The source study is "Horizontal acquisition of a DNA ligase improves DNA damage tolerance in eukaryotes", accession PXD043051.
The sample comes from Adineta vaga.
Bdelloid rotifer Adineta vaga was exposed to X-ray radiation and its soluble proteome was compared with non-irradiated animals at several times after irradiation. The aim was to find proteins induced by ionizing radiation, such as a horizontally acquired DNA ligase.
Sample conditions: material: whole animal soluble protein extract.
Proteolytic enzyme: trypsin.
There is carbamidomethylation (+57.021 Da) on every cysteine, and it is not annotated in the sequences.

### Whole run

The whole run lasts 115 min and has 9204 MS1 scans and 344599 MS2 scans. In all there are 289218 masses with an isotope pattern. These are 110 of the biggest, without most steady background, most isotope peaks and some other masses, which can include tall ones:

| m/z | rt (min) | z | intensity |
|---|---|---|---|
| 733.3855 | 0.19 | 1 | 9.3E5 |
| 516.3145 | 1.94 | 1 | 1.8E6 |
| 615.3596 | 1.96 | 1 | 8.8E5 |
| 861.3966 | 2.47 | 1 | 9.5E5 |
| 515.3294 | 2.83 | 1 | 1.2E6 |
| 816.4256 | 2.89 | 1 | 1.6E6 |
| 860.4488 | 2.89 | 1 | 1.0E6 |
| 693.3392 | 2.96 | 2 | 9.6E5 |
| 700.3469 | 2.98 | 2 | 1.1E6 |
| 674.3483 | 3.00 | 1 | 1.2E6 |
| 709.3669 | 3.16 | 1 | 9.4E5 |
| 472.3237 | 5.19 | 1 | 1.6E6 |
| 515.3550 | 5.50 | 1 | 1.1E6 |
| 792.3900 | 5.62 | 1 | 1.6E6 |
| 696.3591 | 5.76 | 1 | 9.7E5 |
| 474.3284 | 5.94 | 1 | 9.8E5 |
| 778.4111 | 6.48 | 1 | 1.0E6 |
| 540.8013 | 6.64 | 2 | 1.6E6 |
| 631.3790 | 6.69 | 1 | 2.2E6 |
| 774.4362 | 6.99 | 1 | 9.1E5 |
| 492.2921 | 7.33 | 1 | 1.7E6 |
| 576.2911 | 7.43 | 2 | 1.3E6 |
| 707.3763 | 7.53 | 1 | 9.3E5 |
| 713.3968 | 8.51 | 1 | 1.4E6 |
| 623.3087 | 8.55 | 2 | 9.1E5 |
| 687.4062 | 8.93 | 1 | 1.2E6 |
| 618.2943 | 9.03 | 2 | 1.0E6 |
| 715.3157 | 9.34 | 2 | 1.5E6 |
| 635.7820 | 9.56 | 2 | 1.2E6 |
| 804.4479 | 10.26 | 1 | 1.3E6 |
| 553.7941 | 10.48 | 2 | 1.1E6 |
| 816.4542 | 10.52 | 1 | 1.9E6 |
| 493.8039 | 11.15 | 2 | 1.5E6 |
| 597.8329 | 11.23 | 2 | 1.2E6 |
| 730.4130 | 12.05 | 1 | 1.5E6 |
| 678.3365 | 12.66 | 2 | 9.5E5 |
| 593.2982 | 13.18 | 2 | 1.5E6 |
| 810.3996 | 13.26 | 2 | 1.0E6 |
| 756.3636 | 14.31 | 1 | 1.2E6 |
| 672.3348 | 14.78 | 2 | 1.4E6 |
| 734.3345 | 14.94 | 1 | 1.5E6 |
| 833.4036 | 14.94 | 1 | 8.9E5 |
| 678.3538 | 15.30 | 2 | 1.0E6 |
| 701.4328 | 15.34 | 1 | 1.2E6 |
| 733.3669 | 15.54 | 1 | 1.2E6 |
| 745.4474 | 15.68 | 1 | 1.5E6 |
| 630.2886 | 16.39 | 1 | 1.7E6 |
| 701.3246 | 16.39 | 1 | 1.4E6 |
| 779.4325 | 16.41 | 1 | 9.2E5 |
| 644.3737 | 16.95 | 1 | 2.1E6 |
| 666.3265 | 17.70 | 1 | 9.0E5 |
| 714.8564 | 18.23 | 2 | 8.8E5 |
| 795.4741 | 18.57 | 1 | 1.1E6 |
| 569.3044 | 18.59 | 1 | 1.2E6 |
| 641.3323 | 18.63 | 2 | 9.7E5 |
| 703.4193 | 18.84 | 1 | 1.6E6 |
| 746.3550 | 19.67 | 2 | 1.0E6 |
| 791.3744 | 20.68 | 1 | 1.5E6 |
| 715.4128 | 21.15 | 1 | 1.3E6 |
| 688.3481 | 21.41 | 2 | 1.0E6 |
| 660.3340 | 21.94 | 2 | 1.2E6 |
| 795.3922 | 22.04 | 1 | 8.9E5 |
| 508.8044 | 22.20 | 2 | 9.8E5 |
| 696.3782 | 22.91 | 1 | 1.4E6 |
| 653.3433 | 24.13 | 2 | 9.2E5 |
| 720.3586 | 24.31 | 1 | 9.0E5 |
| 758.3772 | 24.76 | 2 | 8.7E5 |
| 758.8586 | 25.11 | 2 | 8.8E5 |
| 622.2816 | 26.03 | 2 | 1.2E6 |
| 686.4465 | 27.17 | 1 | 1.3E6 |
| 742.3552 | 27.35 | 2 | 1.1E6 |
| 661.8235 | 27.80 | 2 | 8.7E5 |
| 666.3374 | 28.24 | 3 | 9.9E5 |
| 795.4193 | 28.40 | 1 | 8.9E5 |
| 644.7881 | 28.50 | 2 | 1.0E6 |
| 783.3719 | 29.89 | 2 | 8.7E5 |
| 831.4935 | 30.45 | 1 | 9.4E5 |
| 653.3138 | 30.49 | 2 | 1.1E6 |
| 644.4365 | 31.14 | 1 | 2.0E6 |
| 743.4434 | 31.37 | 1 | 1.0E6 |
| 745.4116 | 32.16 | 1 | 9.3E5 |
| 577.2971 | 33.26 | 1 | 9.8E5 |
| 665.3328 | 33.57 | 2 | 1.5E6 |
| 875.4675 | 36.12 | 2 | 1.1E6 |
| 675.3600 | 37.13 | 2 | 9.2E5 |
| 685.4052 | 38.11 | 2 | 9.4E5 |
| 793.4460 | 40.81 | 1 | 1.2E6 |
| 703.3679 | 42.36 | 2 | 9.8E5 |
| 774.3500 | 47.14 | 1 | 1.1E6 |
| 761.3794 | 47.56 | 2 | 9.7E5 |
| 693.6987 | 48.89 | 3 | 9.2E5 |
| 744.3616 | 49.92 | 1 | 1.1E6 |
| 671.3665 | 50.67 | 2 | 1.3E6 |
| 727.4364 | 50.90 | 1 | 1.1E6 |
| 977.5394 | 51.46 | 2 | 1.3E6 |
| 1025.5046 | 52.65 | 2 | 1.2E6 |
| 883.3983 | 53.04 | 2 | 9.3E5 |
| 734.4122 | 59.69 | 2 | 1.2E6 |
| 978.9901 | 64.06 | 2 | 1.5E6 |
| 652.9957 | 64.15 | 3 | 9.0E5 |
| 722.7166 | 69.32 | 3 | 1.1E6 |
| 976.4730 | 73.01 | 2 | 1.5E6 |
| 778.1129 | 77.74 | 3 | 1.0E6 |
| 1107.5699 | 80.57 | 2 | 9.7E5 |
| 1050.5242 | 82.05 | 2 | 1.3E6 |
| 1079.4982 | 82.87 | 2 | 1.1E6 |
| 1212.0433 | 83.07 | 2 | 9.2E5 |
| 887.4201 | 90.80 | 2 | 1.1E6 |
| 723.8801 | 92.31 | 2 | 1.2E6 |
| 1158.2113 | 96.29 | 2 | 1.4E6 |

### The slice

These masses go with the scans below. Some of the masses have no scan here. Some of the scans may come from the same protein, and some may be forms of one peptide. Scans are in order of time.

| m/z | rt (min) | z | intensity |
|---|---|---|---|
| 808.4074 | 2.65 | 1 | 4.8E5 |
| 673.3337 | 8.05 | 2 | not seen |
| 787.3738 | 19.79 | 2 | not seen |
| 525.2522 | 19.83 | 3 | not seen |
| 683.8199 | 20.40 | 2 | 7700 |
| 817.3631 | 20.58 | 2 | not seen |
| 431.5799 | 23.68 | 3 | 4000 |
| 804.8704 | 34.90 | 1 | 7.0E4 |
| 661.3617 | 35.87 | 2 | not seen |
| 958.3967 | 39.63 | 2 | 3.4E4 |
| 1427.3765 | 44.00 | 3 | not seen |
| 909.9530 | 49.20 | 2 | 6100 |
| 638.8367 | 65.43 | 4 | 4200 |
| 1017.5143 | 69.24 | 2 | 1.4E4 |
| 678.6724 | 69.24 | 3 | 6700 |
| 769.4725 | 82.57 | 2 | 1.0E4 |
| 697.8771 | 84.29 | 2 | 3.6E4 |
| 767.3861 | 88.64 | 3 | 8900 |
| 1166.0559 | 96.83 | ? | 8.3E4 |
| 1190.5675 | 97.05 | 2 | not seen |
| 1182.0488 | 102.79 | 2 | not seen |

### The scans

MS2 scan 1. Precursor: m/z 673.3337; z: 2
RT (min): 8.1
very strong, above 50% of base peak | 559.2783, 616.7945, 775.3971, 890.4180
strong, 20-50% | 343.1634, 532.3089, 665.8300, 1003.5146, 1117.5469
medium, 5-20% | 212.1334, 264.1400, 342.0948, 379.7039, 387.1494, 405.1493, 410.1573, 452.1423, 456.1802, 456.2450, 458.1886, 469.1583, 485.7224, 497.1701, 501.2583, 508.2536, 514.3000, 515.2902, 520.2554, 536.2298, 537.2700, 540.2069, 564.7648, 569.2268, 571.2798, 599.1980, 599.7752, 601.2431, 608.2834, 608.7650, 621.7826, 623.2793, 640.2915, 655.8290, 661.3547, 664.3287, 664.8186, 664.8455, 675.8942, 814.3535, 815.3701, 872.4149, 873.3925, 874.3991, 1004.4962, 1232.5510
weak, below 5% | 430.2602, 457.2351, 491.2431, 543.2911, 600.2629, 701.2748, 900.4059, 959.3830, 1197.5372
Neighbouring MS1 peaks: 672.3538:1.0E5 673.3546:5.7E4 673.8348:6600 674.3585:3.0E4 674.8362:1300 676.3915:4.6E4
Top hit: LDNIDNEQEKK, 99%
Peak assignments: b3 (343.1634); int. EQE (387.1494); b4 (456.2450); int. DNID (458.1886); y4-H2O (514.3000); y4-NH3 (515.2902); y4 (532.3089); y9(2+) (559.2783); b5 (571.2798); y10-NH3(2+) (608.2834); y10(2+) (616.7945); y5 (661.3547); precursor-H2O(2+) (664.3287); precursor-NH3(2+) (664.8186); y6 (775.3971); b7 (814.3535); y7-H2O (872.4149); y7-NH3 (873.3925); y7 (890.4180); y8 (1003.5146); y9 (1117.5469); y10 (1232.5510)

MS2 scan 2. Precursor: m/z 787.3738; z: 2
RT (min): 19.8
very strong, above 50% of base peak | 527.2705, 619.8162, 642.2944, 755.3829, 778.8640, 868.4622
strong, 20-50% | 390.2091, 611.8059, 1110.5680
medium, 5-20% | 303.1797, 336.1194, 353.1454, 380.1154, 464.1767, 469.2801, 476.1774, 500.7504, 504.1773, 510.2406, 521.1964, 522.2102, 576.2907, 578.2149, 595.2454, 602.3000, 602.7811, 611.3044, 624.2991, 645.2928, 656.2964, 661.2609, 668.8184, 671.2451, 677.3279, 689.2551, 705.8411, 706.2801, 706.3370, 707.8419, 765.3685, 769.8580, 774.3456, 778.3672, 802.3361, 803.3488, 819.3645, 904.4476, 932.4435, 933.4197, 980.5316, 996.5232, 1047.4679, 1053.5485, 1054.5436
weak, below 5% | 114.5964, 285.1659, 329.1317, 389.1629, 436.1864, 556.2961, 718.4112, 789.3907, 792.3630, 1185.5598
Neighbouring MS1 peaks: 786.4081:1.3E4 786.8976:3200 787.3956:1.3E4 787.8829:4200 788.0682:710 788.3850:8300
Top hit: YGDQGGQLIDHSQR, 99%
Peak assignments: y2-H2O (285.1659); y2 (303.1797); b3 (336.1194); y3 (390.2091); a4 (436.1864); b4 (464.1767); b5-NH3 (504.1773); y4-NH3 (510.2406); b5 (521.1964); y4 (527.2705); b6 (578.2149); y11-NH3(2+) (611.3044); y11(2+) (619.8162); y5 (642.2944); y12-NH3(2+) (668.8184); y12(2+) (677.3279); b7-NH3 (689.2551); y13(2+) (705.8411); b7 (706.2801); y13(2+) 13C (706.3370); y6 (755.3829); precursor-H2O(2+) (778.3672); precursor-NH3(2+) (778.8640); b8-NH3 (802.3361); b8 (819.3645); y7 (868.4622); a9 (904.4476); b9 (932.4435); y8 (996.5232); b10 (1047.4679); y9 (1053.5485); y10 (1110.5680)

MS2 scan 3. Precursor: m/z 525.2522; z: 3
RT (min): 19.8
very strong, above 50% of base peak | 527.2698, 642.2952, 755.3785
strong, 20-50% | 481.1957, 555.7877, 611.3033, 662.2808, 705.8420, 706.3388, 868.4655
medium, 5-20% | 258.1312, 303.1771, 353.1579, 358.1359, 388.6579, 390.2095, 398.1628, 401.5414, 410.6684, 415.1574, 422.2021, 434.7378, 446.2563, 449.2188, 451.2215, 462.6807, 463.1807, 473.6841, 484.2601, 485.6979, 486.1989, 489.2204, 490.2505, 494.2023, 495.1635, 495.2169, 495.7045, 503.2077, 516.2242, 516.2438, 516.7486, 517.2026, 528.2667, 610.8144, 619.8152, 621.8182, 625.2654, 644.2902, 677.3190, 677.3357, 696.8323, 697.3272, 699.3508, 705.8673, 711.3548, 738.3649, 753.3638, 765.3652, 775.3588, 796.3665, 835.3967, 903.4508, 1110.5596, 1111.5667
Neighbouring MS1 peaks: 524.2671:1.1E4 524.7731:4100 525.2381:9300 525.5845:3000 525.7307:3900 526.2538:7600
The same neutral mass as scan 2, in a different charge state and at about the same time. Shared peaks include scan 2's y4, y5, y6, y7, y10, y11(2+), y12(2+) and y13(2+).
Top hit: YGDQGGQLIDHSQR, 99%
Peak assignments: y2 (303.1771); int. HSQ (353.1579); int. GDQG (358.1359); y3 (390.2095); y7(2+) (434.7378); y8-NH3(2+) (490.2505); y4 (527.2698); y10(2+) (555.7877); y11-H2O(2+) (610.8144); y11-NH3(2+) (611.3033); y11(2+) (619.8152); y5-NH3 (625.2654); y5 (642.2952); y12(2+) (677.3357); y13-H2O(2+) (696.8323); y13-NH3(2+) (697.3272); y13(2+) (705.8420); y13(2+) 13C (706.3388); y6 (755.3785); y7 (868.4655); y10 (1110.5596)

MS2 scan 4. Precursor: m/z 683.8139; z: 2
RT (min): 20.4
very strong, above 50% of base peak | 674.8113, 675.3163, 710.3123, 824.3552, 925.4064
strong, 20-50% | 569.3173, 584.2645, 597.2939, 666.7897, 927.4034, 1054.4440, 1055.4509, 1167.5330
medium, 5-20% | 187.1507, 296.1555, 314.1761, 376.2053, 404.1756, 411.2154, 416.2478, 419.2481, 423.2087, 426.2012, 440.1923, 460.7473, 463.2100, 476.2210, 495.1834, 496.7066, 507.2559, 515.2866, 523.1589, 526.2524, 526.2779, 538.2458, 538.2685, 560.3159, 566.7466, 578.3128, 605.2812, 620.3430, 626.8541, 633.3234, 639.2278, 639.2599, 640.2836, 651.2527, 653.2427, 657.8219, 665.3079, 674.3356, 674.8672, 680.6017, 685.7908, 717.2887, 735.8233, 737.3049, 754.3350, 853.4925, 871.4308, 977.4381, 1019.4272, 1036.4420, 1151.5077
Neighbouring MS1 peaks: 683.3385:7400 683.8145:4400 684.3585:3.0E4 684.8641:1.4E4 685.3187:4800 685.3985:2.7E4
Top hit: QALETNDGYAER, 99%
Peak assignments: b3-NH3 (296.1555); y8(2+) (463.2100); b5-NH3 (526.2524); y4 (538.2685); y10(2+) (584.2645); precursor-H2O(2+) (674.8113); precursor-H2O(2+) 13C (675.3163); y6 (710.3123); b7-H2O (754.3350); y7 (824.3552); y8 (925.4064); y9-H2O (1036.4420); y9 (1054.4440); y9 13C (1055.4509); y10 (1167.5330)

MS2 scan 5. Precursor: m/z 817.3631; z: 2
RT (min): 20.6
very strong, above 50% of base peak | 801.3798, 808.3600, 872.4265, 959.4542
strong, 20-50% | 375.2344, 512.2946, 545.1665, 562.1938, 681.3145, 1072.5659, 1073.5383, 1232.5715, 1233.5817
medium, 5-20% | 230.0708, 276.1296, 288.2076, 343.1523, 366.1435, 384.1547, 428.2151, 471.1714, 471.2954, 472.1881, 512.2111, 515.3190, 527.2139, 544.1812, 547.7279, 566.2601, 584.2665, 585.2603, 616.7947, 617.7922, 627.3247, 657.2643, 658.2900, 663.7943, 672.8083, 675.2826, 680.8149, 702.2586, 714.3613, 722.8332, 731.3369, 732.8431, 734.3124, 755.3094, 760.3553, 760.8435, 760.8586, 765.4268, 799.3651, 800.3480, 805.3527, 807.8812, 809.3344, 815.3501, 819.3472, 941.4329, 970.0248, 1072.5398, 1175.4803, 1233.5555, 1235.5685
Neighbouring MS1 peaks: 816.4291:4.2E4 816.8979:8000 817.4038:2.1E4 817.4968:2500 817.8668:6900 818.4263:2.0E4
Top hit: DGTQCISASSDHSIR, 99%
Peak assignments: y2 (288.2076); y3 (375.2344); b4-H2O (384.1547); y4 (512.2946); b5-H2O (544.1812); b5-NH3 (545.1665); b5 (562.1938); y11(2+) (616.7947); y5 (627.3247); b6-H2O (657.2643); b6 (675.2826); y12(2+) (680.8149); y6 (714.3613); y13-NH3(2+) (722.8332); y13(2+) (731.3369); y7 (801.3798); precursor-H2O(2+) (808.3600); b8-H2O (815.3501); y8 (872.4265); y9-H2O (941.4329); y9 (959.4542); y10 (1072.5398); y11 (1232.5715); y11 13C (1233.5817)

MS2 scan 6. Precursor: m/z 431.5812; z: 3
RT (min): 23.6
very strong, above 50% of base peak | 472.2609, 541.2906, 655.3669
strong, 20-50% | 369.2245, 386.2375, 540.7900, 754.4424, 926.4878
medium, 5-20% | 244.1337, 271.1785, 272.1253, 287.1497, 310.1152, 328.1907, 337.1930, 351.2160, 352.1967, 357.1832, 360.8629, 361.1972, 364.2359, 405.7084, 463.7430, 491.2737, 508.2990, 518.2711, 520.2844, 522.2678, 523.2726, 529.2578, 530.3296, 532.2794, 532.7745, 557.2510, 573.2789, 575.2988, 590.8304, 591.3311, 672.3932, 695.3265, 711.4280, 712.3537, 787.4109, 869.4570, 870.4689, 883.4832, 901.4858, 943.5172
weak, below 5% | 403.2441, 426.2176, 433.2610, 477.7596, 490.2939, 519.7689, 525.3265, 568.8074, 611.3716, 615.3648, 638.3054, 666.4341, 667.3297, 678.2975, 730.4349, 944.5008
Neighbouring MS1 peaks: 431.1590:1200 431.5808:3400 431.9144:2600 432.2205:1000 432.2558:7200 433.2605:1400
Top hit: LVHGDVFRPPR, 99%
Peak assignments: int. GDV (272.1253); int. HGD (310.1152); y5-NH3(2+) (328.1907); y3-H2O (351.2160); y3-NH3 (352.1967); y9(3+) (360.8629); y9(3+) 13C (361.1972); y3 (369.2245); y6(2+) (386.2375); int. VFR (403.2441); y8-NH3(2+) (463.7430); y8(2+) (472.2609); y4-NH3 (508.2990); int. DVFR (518.2711); b5 (522.2678); y4 (525.3265); y9-NH3(2+) (532.2794); y9(2+) (540.7900); y5-NH3 (655.3669); y5 (672.3932); y6-NH3 (754.4424); y7-NH3 (869.4570); y8-NH3 (926.4878); y8 (943.5172)

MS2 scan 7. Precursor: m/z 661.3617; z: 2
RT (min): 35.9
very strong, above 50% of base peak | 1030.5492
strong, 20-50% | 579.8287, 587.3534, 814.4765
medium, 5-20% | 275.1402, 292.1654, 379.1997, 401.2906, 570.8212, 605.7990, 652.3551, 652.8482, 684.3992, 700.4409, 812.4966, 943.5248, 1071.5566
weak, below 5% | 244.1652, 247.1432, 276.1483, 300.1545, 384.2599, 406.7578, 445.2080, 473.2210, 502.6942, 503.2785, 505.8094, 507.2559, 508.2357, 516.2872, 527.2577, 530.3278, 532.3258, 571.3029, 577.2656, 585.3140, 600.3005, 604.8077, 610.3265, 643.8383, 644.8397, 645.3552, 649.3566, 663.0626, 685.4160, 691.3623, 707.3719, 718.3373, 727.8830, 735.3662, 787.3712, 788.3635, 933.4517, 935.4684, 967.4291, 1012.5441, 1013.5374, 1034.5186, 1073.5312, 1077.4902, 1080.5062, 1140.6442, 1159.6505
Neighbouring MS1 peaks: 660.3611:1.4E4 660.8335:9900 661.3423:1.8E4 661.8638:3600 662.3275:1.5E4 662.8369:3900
Top hit: YKSENLGEILR, 99%
Peak assignments: b2-NH3 (275.1402); b2 (292.1654); int. LGE (300.1545); b3 (379.1997); y3-NH3 (384.2599); y3 (401.2906); b4 (508.2357); y4 (530.3278); y10-H2O(2+) (570.8212); y10-NH3(2+) (571.3029); y10(2+) (579.8287); y5 (587.3534); precursor-H2O(2+) (652.3551); precursor-NH3(2+) (652.8482); y6 (700.4409); a6 (707.3719); b6-NH3 (718.3373); b6 (735.3662); y7 (814.4765); y8 (943.5248); y9-H2O (1012.5441); y9-NH3 (1013.5374); y9 (1030.5492); b9 (1034.5186); y10-H2O (1140.6442)

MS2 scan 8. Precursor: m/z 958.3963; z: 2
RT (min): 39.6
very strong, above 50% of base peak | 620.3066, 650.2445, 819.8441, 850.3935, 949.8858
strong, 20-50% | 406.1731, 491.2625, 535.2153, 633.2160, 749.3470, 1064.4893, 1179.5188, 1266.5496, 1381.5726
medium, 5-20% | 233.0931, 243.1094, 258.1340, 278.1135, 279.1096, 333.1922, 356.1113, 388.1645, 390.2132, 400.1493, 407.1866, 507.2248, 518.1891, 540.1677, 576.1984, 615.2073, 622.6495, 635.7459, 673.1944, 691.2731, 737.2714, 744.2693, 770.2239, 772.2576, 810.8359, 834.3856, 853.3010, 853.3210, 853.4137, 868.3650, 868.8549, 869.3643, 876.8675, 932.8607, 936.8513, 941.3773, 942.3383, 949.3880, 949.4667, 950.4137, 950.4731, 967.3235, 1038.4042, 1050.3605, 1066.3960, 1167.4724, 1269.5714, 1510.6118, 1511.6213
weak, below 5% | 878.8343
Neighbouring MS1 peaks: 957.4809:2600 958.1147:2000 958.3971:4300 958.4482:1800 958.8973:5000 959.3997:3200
Top hit: YNQEDSDDVTEETGWK, 99%
Peak assignments: int. NQ (243.1094); b2 (278.1135); y2 (333.1922); b3-H2O (388.1645); y3 (390.2132); b3 (406.1731); y4 (491.2625); b4-NH3 (518.1891); b4 (535.2153); y5 (620.3066); b5-NH3 (633.2160); b5 (650.2445); b6 (737.2714); y6 (749.3470); y14-H2O(2+) (810.8359); y14(2+) (819.8441); y7 (850.3935); y15(2+) (876.8675); precursor-H2O(2+) (949.3880); y8 (949.4667); precursor-NH3(2+) (949.8858); y8 13C (950.4731); b8 (967.3235); a9 (1038.4042); y9 (1064.4893); b9 (1066.3960); y10 (1179.5188); y11 (1266.5496); y12 (1381.5726); y13 (1510.6118); y13 13C (1511.6213)

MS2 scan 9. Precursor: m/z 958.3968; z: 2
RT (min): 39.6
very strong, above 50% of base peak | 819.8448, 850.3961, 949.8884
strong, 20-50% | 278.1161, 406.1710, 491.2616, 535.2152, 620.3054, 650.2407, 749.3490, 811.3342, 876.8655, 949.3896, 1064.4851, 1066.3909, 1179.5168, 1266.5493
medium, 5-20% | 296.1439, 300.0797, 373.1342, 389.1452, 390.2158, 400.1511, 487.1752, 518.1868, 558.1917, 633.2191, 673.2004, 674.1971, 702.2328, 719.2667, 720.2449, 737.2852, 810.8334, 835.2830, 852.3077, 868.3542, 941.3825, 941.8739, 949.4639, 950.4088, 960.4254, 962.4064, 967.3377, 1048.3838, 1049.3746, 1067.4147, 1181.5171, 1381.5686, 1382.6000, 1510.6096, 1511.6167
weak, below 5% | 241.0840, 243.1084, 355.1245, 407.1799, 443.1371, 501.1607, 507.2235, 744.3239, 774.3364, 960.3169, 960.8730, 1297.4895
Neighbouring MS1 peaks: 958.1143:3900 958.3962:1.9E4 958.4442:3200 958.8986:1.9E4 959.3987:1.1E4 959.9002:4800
The same precursor as scan 8 and at about the same time. The peaks in common include that scan's y8, y9, y10, y11, y12, y13, y14(2+) and y15(2+).
Top hit: YNQEDSDDVTEETGWK, 99%
Peak assignments: int. NQ (243.1084); b2 (278.1161); int. QED-H2O (355.1245); int. QED (373.1342); b3-NH3 (389.1452); y3 (390.2158); b3 (406.1710); int. NQED (487.1752); y4 (491.2616); a4 (507.2235); b4-NH3 (518.1868); b4 (535.2152); y5 (620.3054); b5-NH3 (633.2191); b5 (650.2407); b6-H2O (719.2667); b6-NH3 (720.2449); b6 (737.2852); y6 (749.3490); y14-H2O(2+) (810.8334); y14-NH3(2+) (811.3342); y14(2+) (819.8448); b7-NH3 (835.2830); y7 (850.3961); b7 (852.3077); y15-NH3(2+) (868.3542); y15(2+) (876.8655); precursor-H2O(2+) (949.3896); y8 (949.4639); precursor-NH3(2+) (949.8884); b8 (967.3377); b9-H2O (1048.3838); b9-NH3 (1049.3746); y9 (1064.4851); b9 (1066.3909); y10 (1179.5168); y11 (1266.5493); y12 (1381.5686); y13 (1510.6096); y13 13C (1511.6167)

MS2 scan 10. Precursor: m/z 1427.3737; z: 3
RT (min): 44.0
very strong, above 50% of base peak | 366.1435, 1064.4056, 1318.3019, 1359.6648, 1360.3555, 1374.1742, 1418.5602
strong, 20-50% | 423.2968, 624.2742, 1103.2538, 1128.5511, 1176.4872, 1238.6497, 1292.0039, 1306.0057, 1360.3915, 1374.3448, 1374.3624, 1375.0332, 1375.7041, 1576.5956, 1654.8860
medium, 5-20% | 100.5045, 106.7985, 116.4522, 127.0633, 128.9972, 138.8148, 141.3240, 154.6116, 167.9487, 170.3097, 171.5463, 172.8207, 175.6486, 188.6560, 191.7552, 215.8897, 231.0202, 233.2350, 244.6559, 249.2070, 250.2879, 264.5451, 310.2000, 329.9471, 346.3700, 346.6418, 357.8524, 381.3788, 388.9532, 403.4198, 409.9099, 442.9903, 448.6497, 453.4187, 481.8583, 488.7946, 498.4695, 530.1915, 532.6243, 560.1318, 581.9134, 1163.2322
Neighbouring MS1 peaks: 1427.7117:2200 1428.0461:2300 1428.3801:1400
Top hit: unassigned

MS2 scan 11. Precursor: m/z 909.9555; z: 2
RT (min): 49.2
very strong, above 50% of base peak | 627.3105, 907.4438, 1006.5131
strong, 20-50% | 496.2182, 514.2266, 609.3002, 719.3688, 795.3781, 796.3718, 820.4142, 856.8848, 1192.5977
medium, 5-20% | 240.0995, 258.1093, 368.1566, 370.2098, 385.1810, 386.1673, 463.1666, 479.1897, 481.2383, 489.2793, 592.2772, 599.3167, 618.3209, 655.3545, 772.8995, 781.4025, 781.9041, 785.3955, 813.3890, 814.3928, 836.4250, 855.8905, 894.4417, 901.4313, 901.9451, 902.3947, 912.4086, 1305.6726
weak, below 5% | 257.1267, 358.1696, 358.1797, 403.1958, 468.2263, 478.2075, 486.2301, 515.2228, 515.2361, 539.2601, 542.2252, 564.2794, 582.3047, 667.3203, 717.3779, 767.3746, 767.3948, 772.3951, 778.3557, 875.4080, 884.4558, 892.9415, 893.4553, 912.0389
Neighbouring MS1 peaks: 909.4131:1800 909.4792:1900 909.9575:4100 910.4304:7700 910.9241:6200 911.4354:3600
Top hit: EQQQLWVSTTESNIR, 99%
Peak assignments: b2-H2O (240.0995); int. QQ (257.1267); b2 (258.1093); a3 (358.1696); b3-H2O (368.1566); int. QQL (370.2098); int. QQQ (385.1810); b3 (386.1673); a4 (486.2301); y4 (489.2793); b4-H2O (496.2182); b4 (514.2266); a5 (599.3167); b5-H2O (609.3002); y5 (618.3209); b5 (627.3105); y12(2+) (717.3779); y6 (719.3688); y13-H2O(2+) (772.3951); y13-H2O(2+) 13C (772.8995); y13(2+) (781.4025); y13(2+) 13C (781.9041); a6 (785.3955); b6-H2O (795.3781); b6 (813.3890); y7 (820.4142); y14-H2O(2+) (836.4250); b7-H2O (894.4417); y8 (907.4438); y9 (1006.5131); y10 (1192.5977); y11 (1305.6726)

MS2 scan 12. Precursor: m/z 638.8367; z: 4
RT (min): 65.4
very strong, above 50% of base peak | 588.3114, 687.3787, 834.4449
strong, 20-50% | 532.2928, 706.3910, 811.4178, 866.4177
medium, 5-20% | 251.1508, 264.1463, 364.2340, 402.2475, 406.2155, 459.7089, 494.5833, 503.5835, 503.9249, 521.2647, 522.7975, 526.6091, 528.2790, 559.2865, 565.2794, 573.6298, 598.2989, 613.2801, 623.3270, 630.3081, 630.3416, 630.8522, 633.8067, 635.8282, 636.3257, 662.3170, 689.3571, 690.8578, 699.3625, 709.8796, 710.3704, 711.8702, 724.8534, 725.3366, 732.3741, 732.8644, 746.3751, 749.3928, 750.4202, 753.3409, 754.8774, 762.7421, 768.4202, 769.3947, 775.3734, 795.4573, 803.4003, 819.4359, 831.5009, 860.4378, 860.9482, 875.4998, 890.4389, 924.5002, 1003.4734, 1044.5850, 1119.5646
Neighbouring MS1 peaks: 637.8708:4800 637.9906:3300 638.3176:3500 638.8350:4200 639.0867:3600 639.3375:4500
Top hit: IHLDNLCHLPGHTPIFVGEIGGR, 99%
Peak assignments: b2 (251.1508); b3 (364.2340); y4 (402.2475); b13(3+) (503.5835); y10(2+) (522.7975); b15(3+) (573.6298); y6 (588.3114); b10-H2O(2+) (598.2989); b11(2+) (635.8282); b11(2+) 13C (636.3257); y7 (687.3787); b6-NH3 (689.3571); b6 (706.3910); y14-H2O(2+) (709.8796); y14-NH3(2+) (710.3704); b13-NH3(2+) (746.3751); b13(2+) (754.8774); b14(2+) (803.4003); y8 (834.4449); b7 (866.4177); b8 (1003.4734); y10 (1044.5850)

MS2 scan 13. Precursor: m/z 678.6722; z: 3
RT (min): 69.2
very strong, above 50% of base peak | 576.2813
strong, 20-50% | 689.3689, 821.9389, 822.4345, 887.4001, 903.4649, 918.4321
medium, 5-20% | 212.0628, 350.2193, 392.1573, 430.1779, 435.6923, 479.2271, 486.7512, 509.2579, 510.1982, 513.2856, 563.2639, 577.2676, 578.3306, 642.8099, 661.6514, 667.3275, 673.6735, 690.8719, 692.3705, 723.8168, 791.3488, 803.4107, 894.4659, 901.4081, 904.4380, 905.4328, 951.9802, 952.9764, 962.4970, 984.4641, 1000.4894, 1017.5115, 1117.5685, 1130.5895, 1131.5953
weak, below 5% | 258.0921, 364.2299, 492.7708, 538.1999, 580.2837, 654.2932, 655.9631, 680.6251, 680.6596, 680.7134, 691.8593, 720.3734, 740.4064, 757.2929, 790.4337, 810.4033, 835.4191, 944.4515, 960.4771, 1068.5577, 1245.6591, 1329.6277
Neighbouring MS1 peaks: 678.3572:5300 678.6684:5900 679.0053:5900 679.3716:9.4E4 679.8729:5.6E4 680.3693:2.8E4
Top hit: NNYYVHLLVDNLPCATK, 99%
Peak assignments: b2-NH3 (212.0628); int. PC (258.0921); int. VHL (350.2193); b3 (392.1573); int. PCAT (430.1779); y4 (479.2271); b8(2+) (509.2579); int. YVHL (513.2856); b4-NH3 (538.1999); int. YYVH (563.2639); y5 (576.2813); b5 (654.2932); y6 (689.3689); y12(2+) (690.8719); y13(2+) (740.4064); b6 (791.3488); y7 (803.4107); y14(2+) (821.9389); y14(2+) 13C (822.4345); b7-NH3 (887.4001); y15-H2O(2+) (894.4659); y8-NH3 (901.4081); y15(2+) (903.4649); b7 (904.4380); y8 (918.4321); b16(2+) (944.4515); y16-NH3(2+) (951.9802); y16(2+) (960.4771); b8-NH3 (1000.4894); b8 (1017.5115); y10 (1130.5895); y10 13C (1131.5953)

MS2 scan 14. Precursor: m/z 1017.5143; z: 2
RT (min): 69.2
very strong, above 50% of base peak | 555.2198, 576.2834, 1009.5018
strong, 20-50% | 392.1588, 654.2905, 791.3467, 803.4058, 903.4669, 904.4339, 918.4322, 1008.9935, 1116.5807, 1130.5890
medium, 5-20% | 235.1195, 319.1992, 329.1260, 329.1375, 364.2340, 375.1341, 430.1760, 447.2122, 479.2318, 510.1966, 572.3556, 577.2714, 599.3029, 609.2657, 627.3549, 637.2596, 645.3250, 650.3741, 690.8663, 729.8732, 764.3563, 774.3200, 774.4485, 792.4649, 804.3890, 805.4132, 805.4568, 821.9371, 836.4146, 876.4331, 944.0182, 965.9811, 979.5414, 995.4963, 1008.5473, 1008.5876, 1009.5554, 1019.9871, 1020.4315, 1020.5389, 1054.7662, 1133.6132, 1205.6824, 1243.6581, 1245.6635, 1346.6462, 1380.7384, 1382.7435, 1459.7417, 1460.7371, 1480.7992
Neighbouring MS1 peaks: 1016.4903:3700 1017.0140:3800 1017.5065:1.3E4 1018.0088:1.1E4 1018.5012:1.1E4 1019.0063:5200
The same neutral mass as scan 13, at another charge and at about the same time. Recurring here: that scan's y4, y5, y7, y8, y10, y12(2+), y14(2+) and y15(2+).
Top hit: NNYYVHLLVDNLPCATK, 99%
Peak assignments: y3 (319.1992); int. PCA (329.1260); int. HLL (364.2340); b3-NH3 (375.1341); b3 (392.1588); int. PCAT (430.1760); y4 (479.2318); b4 (555.2198); y5 (576.2834); b5-NH3 (637.2596); b5 (654.2905); y12(2+) (690.8663); b12(2+) (729.8732); b6-NH3 (774.3200); b6 (791.3467); y7 (803.4058); y14(2+) (821.9371); a7 (876.4331); y15(2+) (903.4669); b7 (904.4339); y8 (918.4322); precursor-NH3(2+) (1008.9935); b9 (1116.5807); y10 (1130.5890); y11 (1243.6581); y12 (1380.7384)

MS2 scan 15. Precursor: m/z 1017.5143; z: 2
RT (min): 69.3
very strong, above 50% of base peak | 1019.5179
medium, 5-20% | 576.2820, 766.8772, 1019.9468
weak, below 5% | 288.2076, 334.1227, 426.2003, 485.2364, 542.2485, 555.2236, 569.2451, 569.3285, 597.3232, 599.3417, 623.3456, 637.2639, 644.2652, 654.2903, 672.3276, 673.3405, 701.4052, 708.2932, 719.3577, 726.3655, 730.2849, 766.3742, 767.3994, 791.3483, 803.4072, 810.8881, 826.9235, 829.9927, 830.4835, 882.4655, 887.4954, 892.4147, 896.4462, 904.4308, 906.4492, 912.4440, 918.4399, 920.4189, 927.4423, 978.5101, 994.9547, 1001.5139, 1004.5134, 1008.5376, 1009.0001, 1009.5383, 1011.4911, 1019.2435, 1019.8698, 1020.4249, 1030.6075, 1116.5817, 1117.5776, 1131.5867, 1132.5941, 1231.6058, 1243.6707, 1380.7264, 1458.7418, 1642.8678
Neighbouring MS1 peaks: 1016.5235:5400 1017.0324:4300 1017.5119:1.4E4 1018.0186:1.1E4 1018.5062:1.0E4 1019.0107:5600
Same precursor as scan 14 and at about the same time. Recurring here: that scan's b6, b7, b9, y5, y7, y8, y11 and y12.
Top hit: NNYYVHLLVDNLPCATK, 99%
Peak assignments: int. YYV (426.2003); b4 (555.2236); y5 (576.2820); b5-NH3 (637.2639); b5 (654.2903); b11(2+) (673.3405); b6 (791.3483); y7 (803.4072); b7 (904.4308); y8 (918.4399); precursor-NH3(2+) (1009.0001); b9 (1116.5817); b9 13C (1117.5776); b10 (1231.6058); y11 (1243.6707); y12 (1380.7264); b12 (1458.7418); y14 (1642.8678)

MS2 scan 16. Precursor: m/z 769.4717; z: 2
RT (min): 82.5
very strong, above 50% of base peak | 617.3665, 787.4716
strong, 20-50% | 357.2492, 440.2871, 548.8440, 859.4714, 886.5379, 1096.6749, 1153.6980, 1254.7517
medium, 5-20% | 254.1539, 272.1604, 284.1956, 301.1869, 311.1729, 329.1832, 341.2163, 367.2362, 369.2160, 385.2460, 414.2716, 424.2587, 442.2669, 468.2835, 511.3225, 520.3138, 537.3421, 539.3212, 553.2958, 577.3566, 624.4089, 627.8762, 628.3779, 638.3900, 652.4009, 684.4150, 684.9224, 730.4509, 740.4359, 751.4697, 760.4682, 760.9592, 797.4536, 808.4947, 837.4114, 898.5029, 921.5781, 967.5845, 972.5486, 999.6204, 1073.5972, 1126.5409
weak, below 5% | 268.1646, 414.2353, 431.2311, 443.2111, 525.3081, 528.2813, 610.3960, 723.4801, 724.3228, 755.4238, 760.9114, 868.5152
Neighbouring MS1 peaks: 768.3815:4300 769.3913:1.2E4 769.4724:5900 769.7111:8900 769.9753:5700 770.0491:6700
Top hit: IGITGPIVGIPYPLK, 99%
Peak assignments: int. GPI (268.1646); int. GIT (272.1604); b3 (284.1956); int. GITG (329.1832); y3 (357.2492); b4-H2O (367.2362); int. ITGP (369.2160); b4 (385.2460); a5 (414.2716); b5-H2O (424.2587); int. GIPY (431.2311); b5 (442.2669); a6 (511.3225); y4 (520.3138); b6 (539.3212); y10(2+) (548.8440); y11(2+) (577.3566); y5 (617.3665); a7 (624.4089); y12(2+) (627.8762); b7 (652.4009); y13(2+) (684.4150); y13(2+) 13C (684.9224); a8 (723.4801); y6 (730.4509); b8 (751.4697); precursor-H2O(2+) (760.4682); precursor-NH3(2+) (760.9592); y7 (787.4716); b9 (808.4947); y8 (886.5379); b10 (921.5781); y9 (999.6204); y10 (1096.6749); y11 (1153.6980); y12 (1254.7517)

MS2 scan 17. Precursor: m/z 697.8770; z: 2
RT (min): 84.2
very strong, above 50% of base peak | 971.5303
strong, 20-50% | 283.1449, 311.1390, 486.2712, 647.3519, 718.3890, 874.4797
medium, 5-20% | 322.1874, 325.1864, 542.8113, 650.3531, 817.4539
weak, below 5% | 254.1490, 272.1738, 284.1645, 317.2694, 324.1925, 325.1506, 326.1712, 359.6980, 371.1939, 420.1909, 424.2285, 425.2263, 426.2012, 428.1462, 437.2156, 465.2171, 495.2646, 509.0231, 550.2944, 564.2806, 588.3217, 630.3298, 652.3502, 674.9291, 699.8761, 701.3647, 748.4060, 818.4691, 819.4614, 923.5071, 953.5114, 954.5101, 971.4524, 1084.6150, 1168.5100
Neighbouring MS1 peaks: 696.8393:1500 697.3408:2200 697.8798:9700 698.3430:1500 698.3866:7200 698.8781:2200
Top hit: FYIPGVAPLDFR, 99%
Peak assignments: int. PGV (254.1490); a2 (283.1449); b2 (311.1390); y2 (322.1874); int. PGVA (325.1864); int. PLD (326.1712); y6(2+) (359.6980); y3-NH3 (420.1909); y3 (437.2156); y9(2+) (486.2712); y10(2+) (542.8113); y4 (550.2944); y5-NH3 (630.3298); y5 (647.3519); y6-NH3 (701.3647); y6 (718.3890); b7 (748.4060); y7 (817.4539); y8 (874.4797); y9-NH3 (954.5101); y9 (971.5303); y10 (1084.6150)

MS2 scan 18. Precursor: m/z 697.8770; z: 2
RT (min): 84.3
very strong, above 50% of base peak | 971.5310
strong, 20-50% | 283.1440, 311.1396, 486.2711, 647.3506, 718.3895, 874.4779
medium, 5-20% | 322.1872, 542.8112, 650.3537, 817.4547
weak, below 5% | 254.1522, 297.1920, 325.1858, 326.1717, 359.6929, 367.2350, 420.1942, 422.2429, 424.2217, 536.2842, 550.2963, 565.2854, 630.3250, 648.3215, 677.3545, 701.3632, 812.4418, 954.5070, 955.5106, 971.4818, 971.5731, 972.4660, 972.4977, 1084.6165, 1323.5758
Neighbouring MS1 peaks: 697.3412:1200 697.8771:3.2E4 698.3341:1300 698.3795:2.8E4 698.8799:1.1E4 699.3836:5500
Same precursor as scan 17 and at about the same time. Shared peaks include that scan's y6, y6(2+), y7, y8, y9, y9(2+), y10 and y10(2+).
Top hit: FYIPGVAPLDFR, 99%
Peak assignments: int. PGV (254.1522); a2 (283.1440); b2 (311.1396); y2 (322.1872); int. PGVA (325.1858); int. PLD (326.1717); y6(2+) (359.6929); int. IPGV (367.2350); y3-NH3 (420.1942); int. PGVAP (422.2429); b3 (424.2217); y9(2+) (486.2711); y10(2+) (542.8112); y4 (550.2963); y5-NH3 (630.3250); y5 (647.3506); y6-NH3 (701.3632); y6 (718.3895); y7 (817.4547); y8 (874.4779); y9-NH3 (954.5070); y9 (971.5310); y10 (1084.6165)

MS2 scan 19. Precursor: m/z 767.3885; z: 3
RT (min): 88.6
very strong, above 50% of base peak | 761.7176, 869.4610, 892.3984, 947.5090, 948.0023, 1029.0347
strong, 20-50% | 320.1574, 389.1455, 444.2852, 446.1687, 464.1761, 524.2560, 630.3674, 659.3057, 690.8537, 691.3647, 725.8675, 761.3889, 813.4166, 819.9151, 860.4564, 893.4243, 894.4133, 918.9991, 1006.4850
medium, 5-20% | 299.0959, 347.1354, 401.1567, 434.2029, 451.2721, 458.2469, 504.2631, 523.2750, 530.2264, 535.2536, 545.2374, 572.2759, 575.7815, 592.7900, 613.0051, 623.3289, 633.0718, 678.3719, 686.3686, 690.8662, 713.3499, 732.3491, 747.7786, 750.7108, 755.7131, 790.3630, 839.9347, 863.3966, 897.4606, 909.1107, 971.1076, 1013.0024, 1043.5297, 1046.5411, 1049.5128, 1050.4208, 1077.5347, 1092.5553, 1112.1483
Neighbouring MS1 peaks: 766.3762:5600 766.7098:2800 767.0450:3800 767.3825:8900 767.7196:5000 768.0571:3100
Top hit: ENYGVLMLHSLFEHWPVTK, 99%
Peak assignments: b3-H2O (389.1455); int. NYGV (434.2029); y4 (444.2852); b4-H2O (446.1687); b4 (464.1761); b5-H2O (545.2374); y5 (630.3674); b6-NH3 (659.3057); y11(2+) (690.8537); precursor-H2O(3+) (761.3889); precursor-NH3(3+) (761.7176); y14-H2O(2+) (860.4564); y14(2+) (869.4610); y15(2+) (918.9991); y16(2+) (947.5090); y16(2+) 13C (948.0023); y17(2+) (1029.0347); y8 (1043.5297); b18(2+) (1077.5347)

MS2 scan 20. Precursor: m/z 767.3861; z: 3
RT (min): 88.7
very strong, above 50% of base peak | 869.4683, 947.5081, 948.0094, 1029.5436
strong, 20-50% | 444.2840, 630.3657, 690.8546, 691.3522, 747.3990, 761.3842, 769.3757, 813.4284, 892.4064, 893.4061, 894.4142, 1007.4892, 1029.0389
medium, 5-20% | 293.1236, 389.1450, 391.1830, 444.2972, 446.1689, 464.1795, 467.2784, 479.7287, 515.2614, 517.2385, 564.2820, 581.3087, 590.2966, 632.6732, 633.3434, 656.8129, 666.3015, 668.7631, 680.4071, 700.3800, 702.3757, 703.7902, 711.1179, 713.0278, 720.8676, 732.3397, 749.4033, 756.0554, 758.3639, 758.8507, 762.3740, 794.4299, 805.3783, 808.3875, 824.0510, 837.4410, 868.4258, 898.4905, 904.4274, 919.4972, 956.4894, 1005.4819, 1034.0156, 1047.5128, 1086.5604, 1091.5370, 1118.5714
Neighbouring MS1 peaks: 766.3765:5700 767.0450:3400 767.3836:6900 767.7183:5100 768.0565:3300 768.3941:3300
The same precursor as scan 19 and at about the same time. Recurring here: scan 19's b4, y4, y5, y11(2+), y14(2+), y16(2+) and y17(2+).
Top hit: ENYGVLMLHSLFEHWPVTK, 90%
Peak assignments: b3-H2O (389.1450); y4 (444.2840); b4-H2O (446.1689); b4 (464.1795); y5 (630.3657); y11(2+) (690.8546); y11(2+) 13C (691.3522); y12(2+) (747.3990); y6-H2O (749.4033); b13-H2O(2+) (758.3639); precursor-H2O(3+) (761.3842); y14(2+) (869.4683); y16(2+) (947.5081); y16(2+) 13C (948.0094); y17(2+) (1029.0389); y17(2+) 13C (1029.5436)
Looks chimeric with: NVLKDEFANM(+15.99)LISWDIDEK, charge 3, m/z 766.04; its peaks: y3 (391.1830); y6 (805.3783); y7 (892.4064); y9 (1118.5714)

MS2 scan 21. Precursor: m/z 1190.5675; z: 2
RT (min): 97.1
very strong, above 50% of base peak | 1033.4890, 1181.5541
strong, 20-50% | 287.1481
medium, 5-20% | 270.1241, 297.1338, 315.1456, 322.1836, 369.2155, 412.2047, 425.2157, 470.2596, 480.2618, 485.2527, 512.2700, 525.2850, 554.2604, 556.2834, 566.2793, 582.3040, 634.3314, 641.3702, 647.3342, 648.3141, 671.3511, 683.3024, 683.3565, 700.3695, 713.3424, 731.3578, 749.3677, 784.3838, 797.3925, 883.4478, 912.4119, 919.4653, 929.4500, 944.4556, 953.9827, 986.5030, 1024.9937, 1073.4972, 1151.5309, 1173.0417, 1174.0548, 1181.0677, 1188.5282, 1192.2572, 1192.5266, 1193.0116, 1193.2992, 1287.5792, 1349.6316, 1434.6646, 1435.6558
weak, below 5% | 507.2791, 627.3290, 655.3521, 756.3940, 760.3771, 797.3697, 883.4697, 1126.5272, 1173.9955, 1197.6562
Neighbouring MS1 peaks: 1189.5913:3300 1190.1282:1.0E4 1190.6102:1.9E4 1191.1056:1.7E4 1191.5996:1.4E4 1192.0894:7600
Top hit: QWPIGTTYFVDEFIEEYSR, 99%
Peak assignments: a2 (287.1481); b2-H2O (297.1338); b2 (315.1456); int. PIGT (369.2155); b3 (412.2047); y3 (425.2157); int. PIGTT (470.2596); b4-H2O (507.2791); b4 (525.2850); y4 (554.2604); b5 (582.3040); y5 (683.3024); b6 (683.3565); b8-H2O (929.4500); y17-NH3(2+) (1024.9937); y17(2+) (1033.4890); y18(2+) (1126.5272); precursor-H2O(2+) (1181.5541)

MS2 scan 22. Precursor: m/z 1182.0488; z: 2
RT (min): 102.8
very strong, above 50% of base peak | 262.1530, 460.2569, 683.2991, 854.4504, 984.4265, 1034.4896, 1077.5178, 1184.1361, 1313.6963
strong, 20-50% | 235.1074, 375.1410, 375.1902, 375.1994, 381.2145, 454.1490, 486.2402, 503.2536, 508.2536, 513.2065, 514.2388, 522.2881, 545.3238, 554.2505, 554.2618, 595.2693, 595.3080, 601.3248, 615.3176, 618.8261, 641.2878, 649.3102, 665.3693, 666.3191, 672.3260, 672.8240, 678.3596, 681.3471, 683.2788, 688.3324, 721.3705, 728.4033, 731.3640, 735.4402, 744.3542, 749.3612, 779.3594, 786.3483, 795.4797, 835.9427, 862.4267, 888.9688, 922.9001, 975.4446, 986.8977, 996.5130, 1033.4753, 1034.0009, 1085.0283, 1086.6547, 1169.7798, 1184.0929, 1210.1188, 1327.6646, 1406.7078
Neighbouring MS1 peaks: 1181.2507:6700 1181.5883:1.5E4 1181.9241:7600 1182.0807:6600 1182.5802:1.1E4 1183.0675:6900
Compared with scan 21, the neutral mass is about 17.04 Da lighter. The peaks in common include scan 21's y4, y5 and y17(2+). Shifted by that mass: that scan's b4 to 508.2536, b6 to 666.3191.
Top hit: (-17.03)-QWPIGTTYFVDEFIEEYSR, 90%
Peak assignments: y2 (262.1530); b4 (508.2536); y4 (554.2618); b6-NH3 (649.3102); b6 (666.3191); y5 (683.2991); b7-H2O (749.3612); y6-NH3 (779.3594); y17(2+) (1033.4753); b9 (1077.5178)

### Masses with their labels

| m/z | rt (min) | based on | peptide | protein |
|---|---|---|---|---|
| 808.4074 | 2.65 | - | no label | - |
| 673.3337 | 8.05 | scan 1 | LDNIDNEQEKK | Uncharacterized protein (A0A815VW16) |
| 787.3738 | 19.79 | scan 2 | YGDQGGQLIDHSQR | Uncharacterized protein (A0A816FRN4) |
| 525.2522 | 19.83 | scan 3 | YGDQGGQLIDHSQR | Uncharacterized protein (A0A816FRN4) |
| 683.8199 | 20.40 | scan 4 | QALETNDGYAER | WD repeat-containing protein 48 homolog (A0A814Y6E6) |
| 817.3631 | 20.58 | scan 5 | DGTQCISASSDHSIR | WD repeat-containing protein 48 homolog (A0A814Y6E6) |
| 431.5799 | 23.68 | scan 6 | LVHGDVFRPPR | Transmembrane 9 superfamily member (A0A815SAH6) |
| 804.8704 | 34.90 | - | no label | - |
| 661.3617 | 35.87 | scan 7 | YKSENLGEILR | Transmembrane 9 superfamily member (A0A815SAH6) |
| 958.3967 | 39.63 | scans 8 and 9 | YNQEDSDDVTEETGWK | Transmembrane 9 superfamily member (A0A815SAH6) |
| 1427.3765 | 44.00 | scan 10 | no label | - |
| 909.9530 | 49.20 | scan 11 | EQQQLWVSTTESNIR | WD repeat-containing protein 48 homolog (A0A814Y6E6) |
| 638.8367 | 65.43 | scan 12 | IHLDNLCHLPGHTPIFVGEIGGR | WD repeat-containing protein 48 homolog (A0A814Y6E6) |
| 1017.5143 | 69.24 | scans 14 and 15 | NNYYVHLLVDNLPCATK | Transmembrane 9 superfamily member (A0A815SAH6) |
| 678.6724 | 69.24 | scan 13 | NNYYVHLLVDNLPCATK | Transmembrane 9 superfamily member (A0A815SAH6) |
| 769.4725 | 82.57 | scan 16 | IGITGPIVGIPYPLK | Uncharacterized protein (A0A815VW16) |
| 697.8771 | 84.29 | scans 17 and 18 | FYIPGVAPLDFR | Transmembrane 9 superfamily member (A0A815SAH6) |
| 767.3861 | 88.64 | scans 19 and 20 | ENYGVLMLHSLFEHWPVTK | WD repeat-containing protein 48 homolog (A0A814Y6E6) |
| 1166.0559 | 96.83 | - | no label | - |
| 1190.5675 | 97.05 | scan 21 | QWPIGTTYFVDEFIEEYSR | Uncharacterized protein (A0A816FRN4) |
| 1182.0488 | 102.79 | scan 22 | (-17.03)-QWPIGTTYFVDEFIEEYSR | Uncharacterized protein (A0A816FRN4) |

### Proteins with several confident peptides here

- Scans 1 and 16: 2 peptides of Uncharacterized protein (BJG266_LOCUS34812, A0A815VW16, Adineta steineri). These scans cover residues 141-155 and 227-237 of its 260 residues.
- Scans 2, 3, 21 and 22: 2 peptides of Uncharacterized protein (XAT740_LOCUS57648, A0A816FRN4, Adineta ricciae). These scans cover residues 337-355 and 425-438 of its 553 residues.
- Scans 4, 5, 11, 12, 19 and 20: 5 peptides of WD repeat-containing protein 48 homolog (EDS130_LOCUS26637, A0A814Y6E6, Adineta ricciae). These scans cover residues 212-226, 296-310 and 449-502 of its 676 residues.
- Scans 6, 7, 8, 9, 13, 14, 15, 17 and 18: 5 peptides of Transmembrane 9 superfamily member (XAT740_LOCUS39031, A0A815SAH6, Adineta ricciae). These scans cover residues 22-33, 71-81, 123-139 and 294-320 of its 623 residues.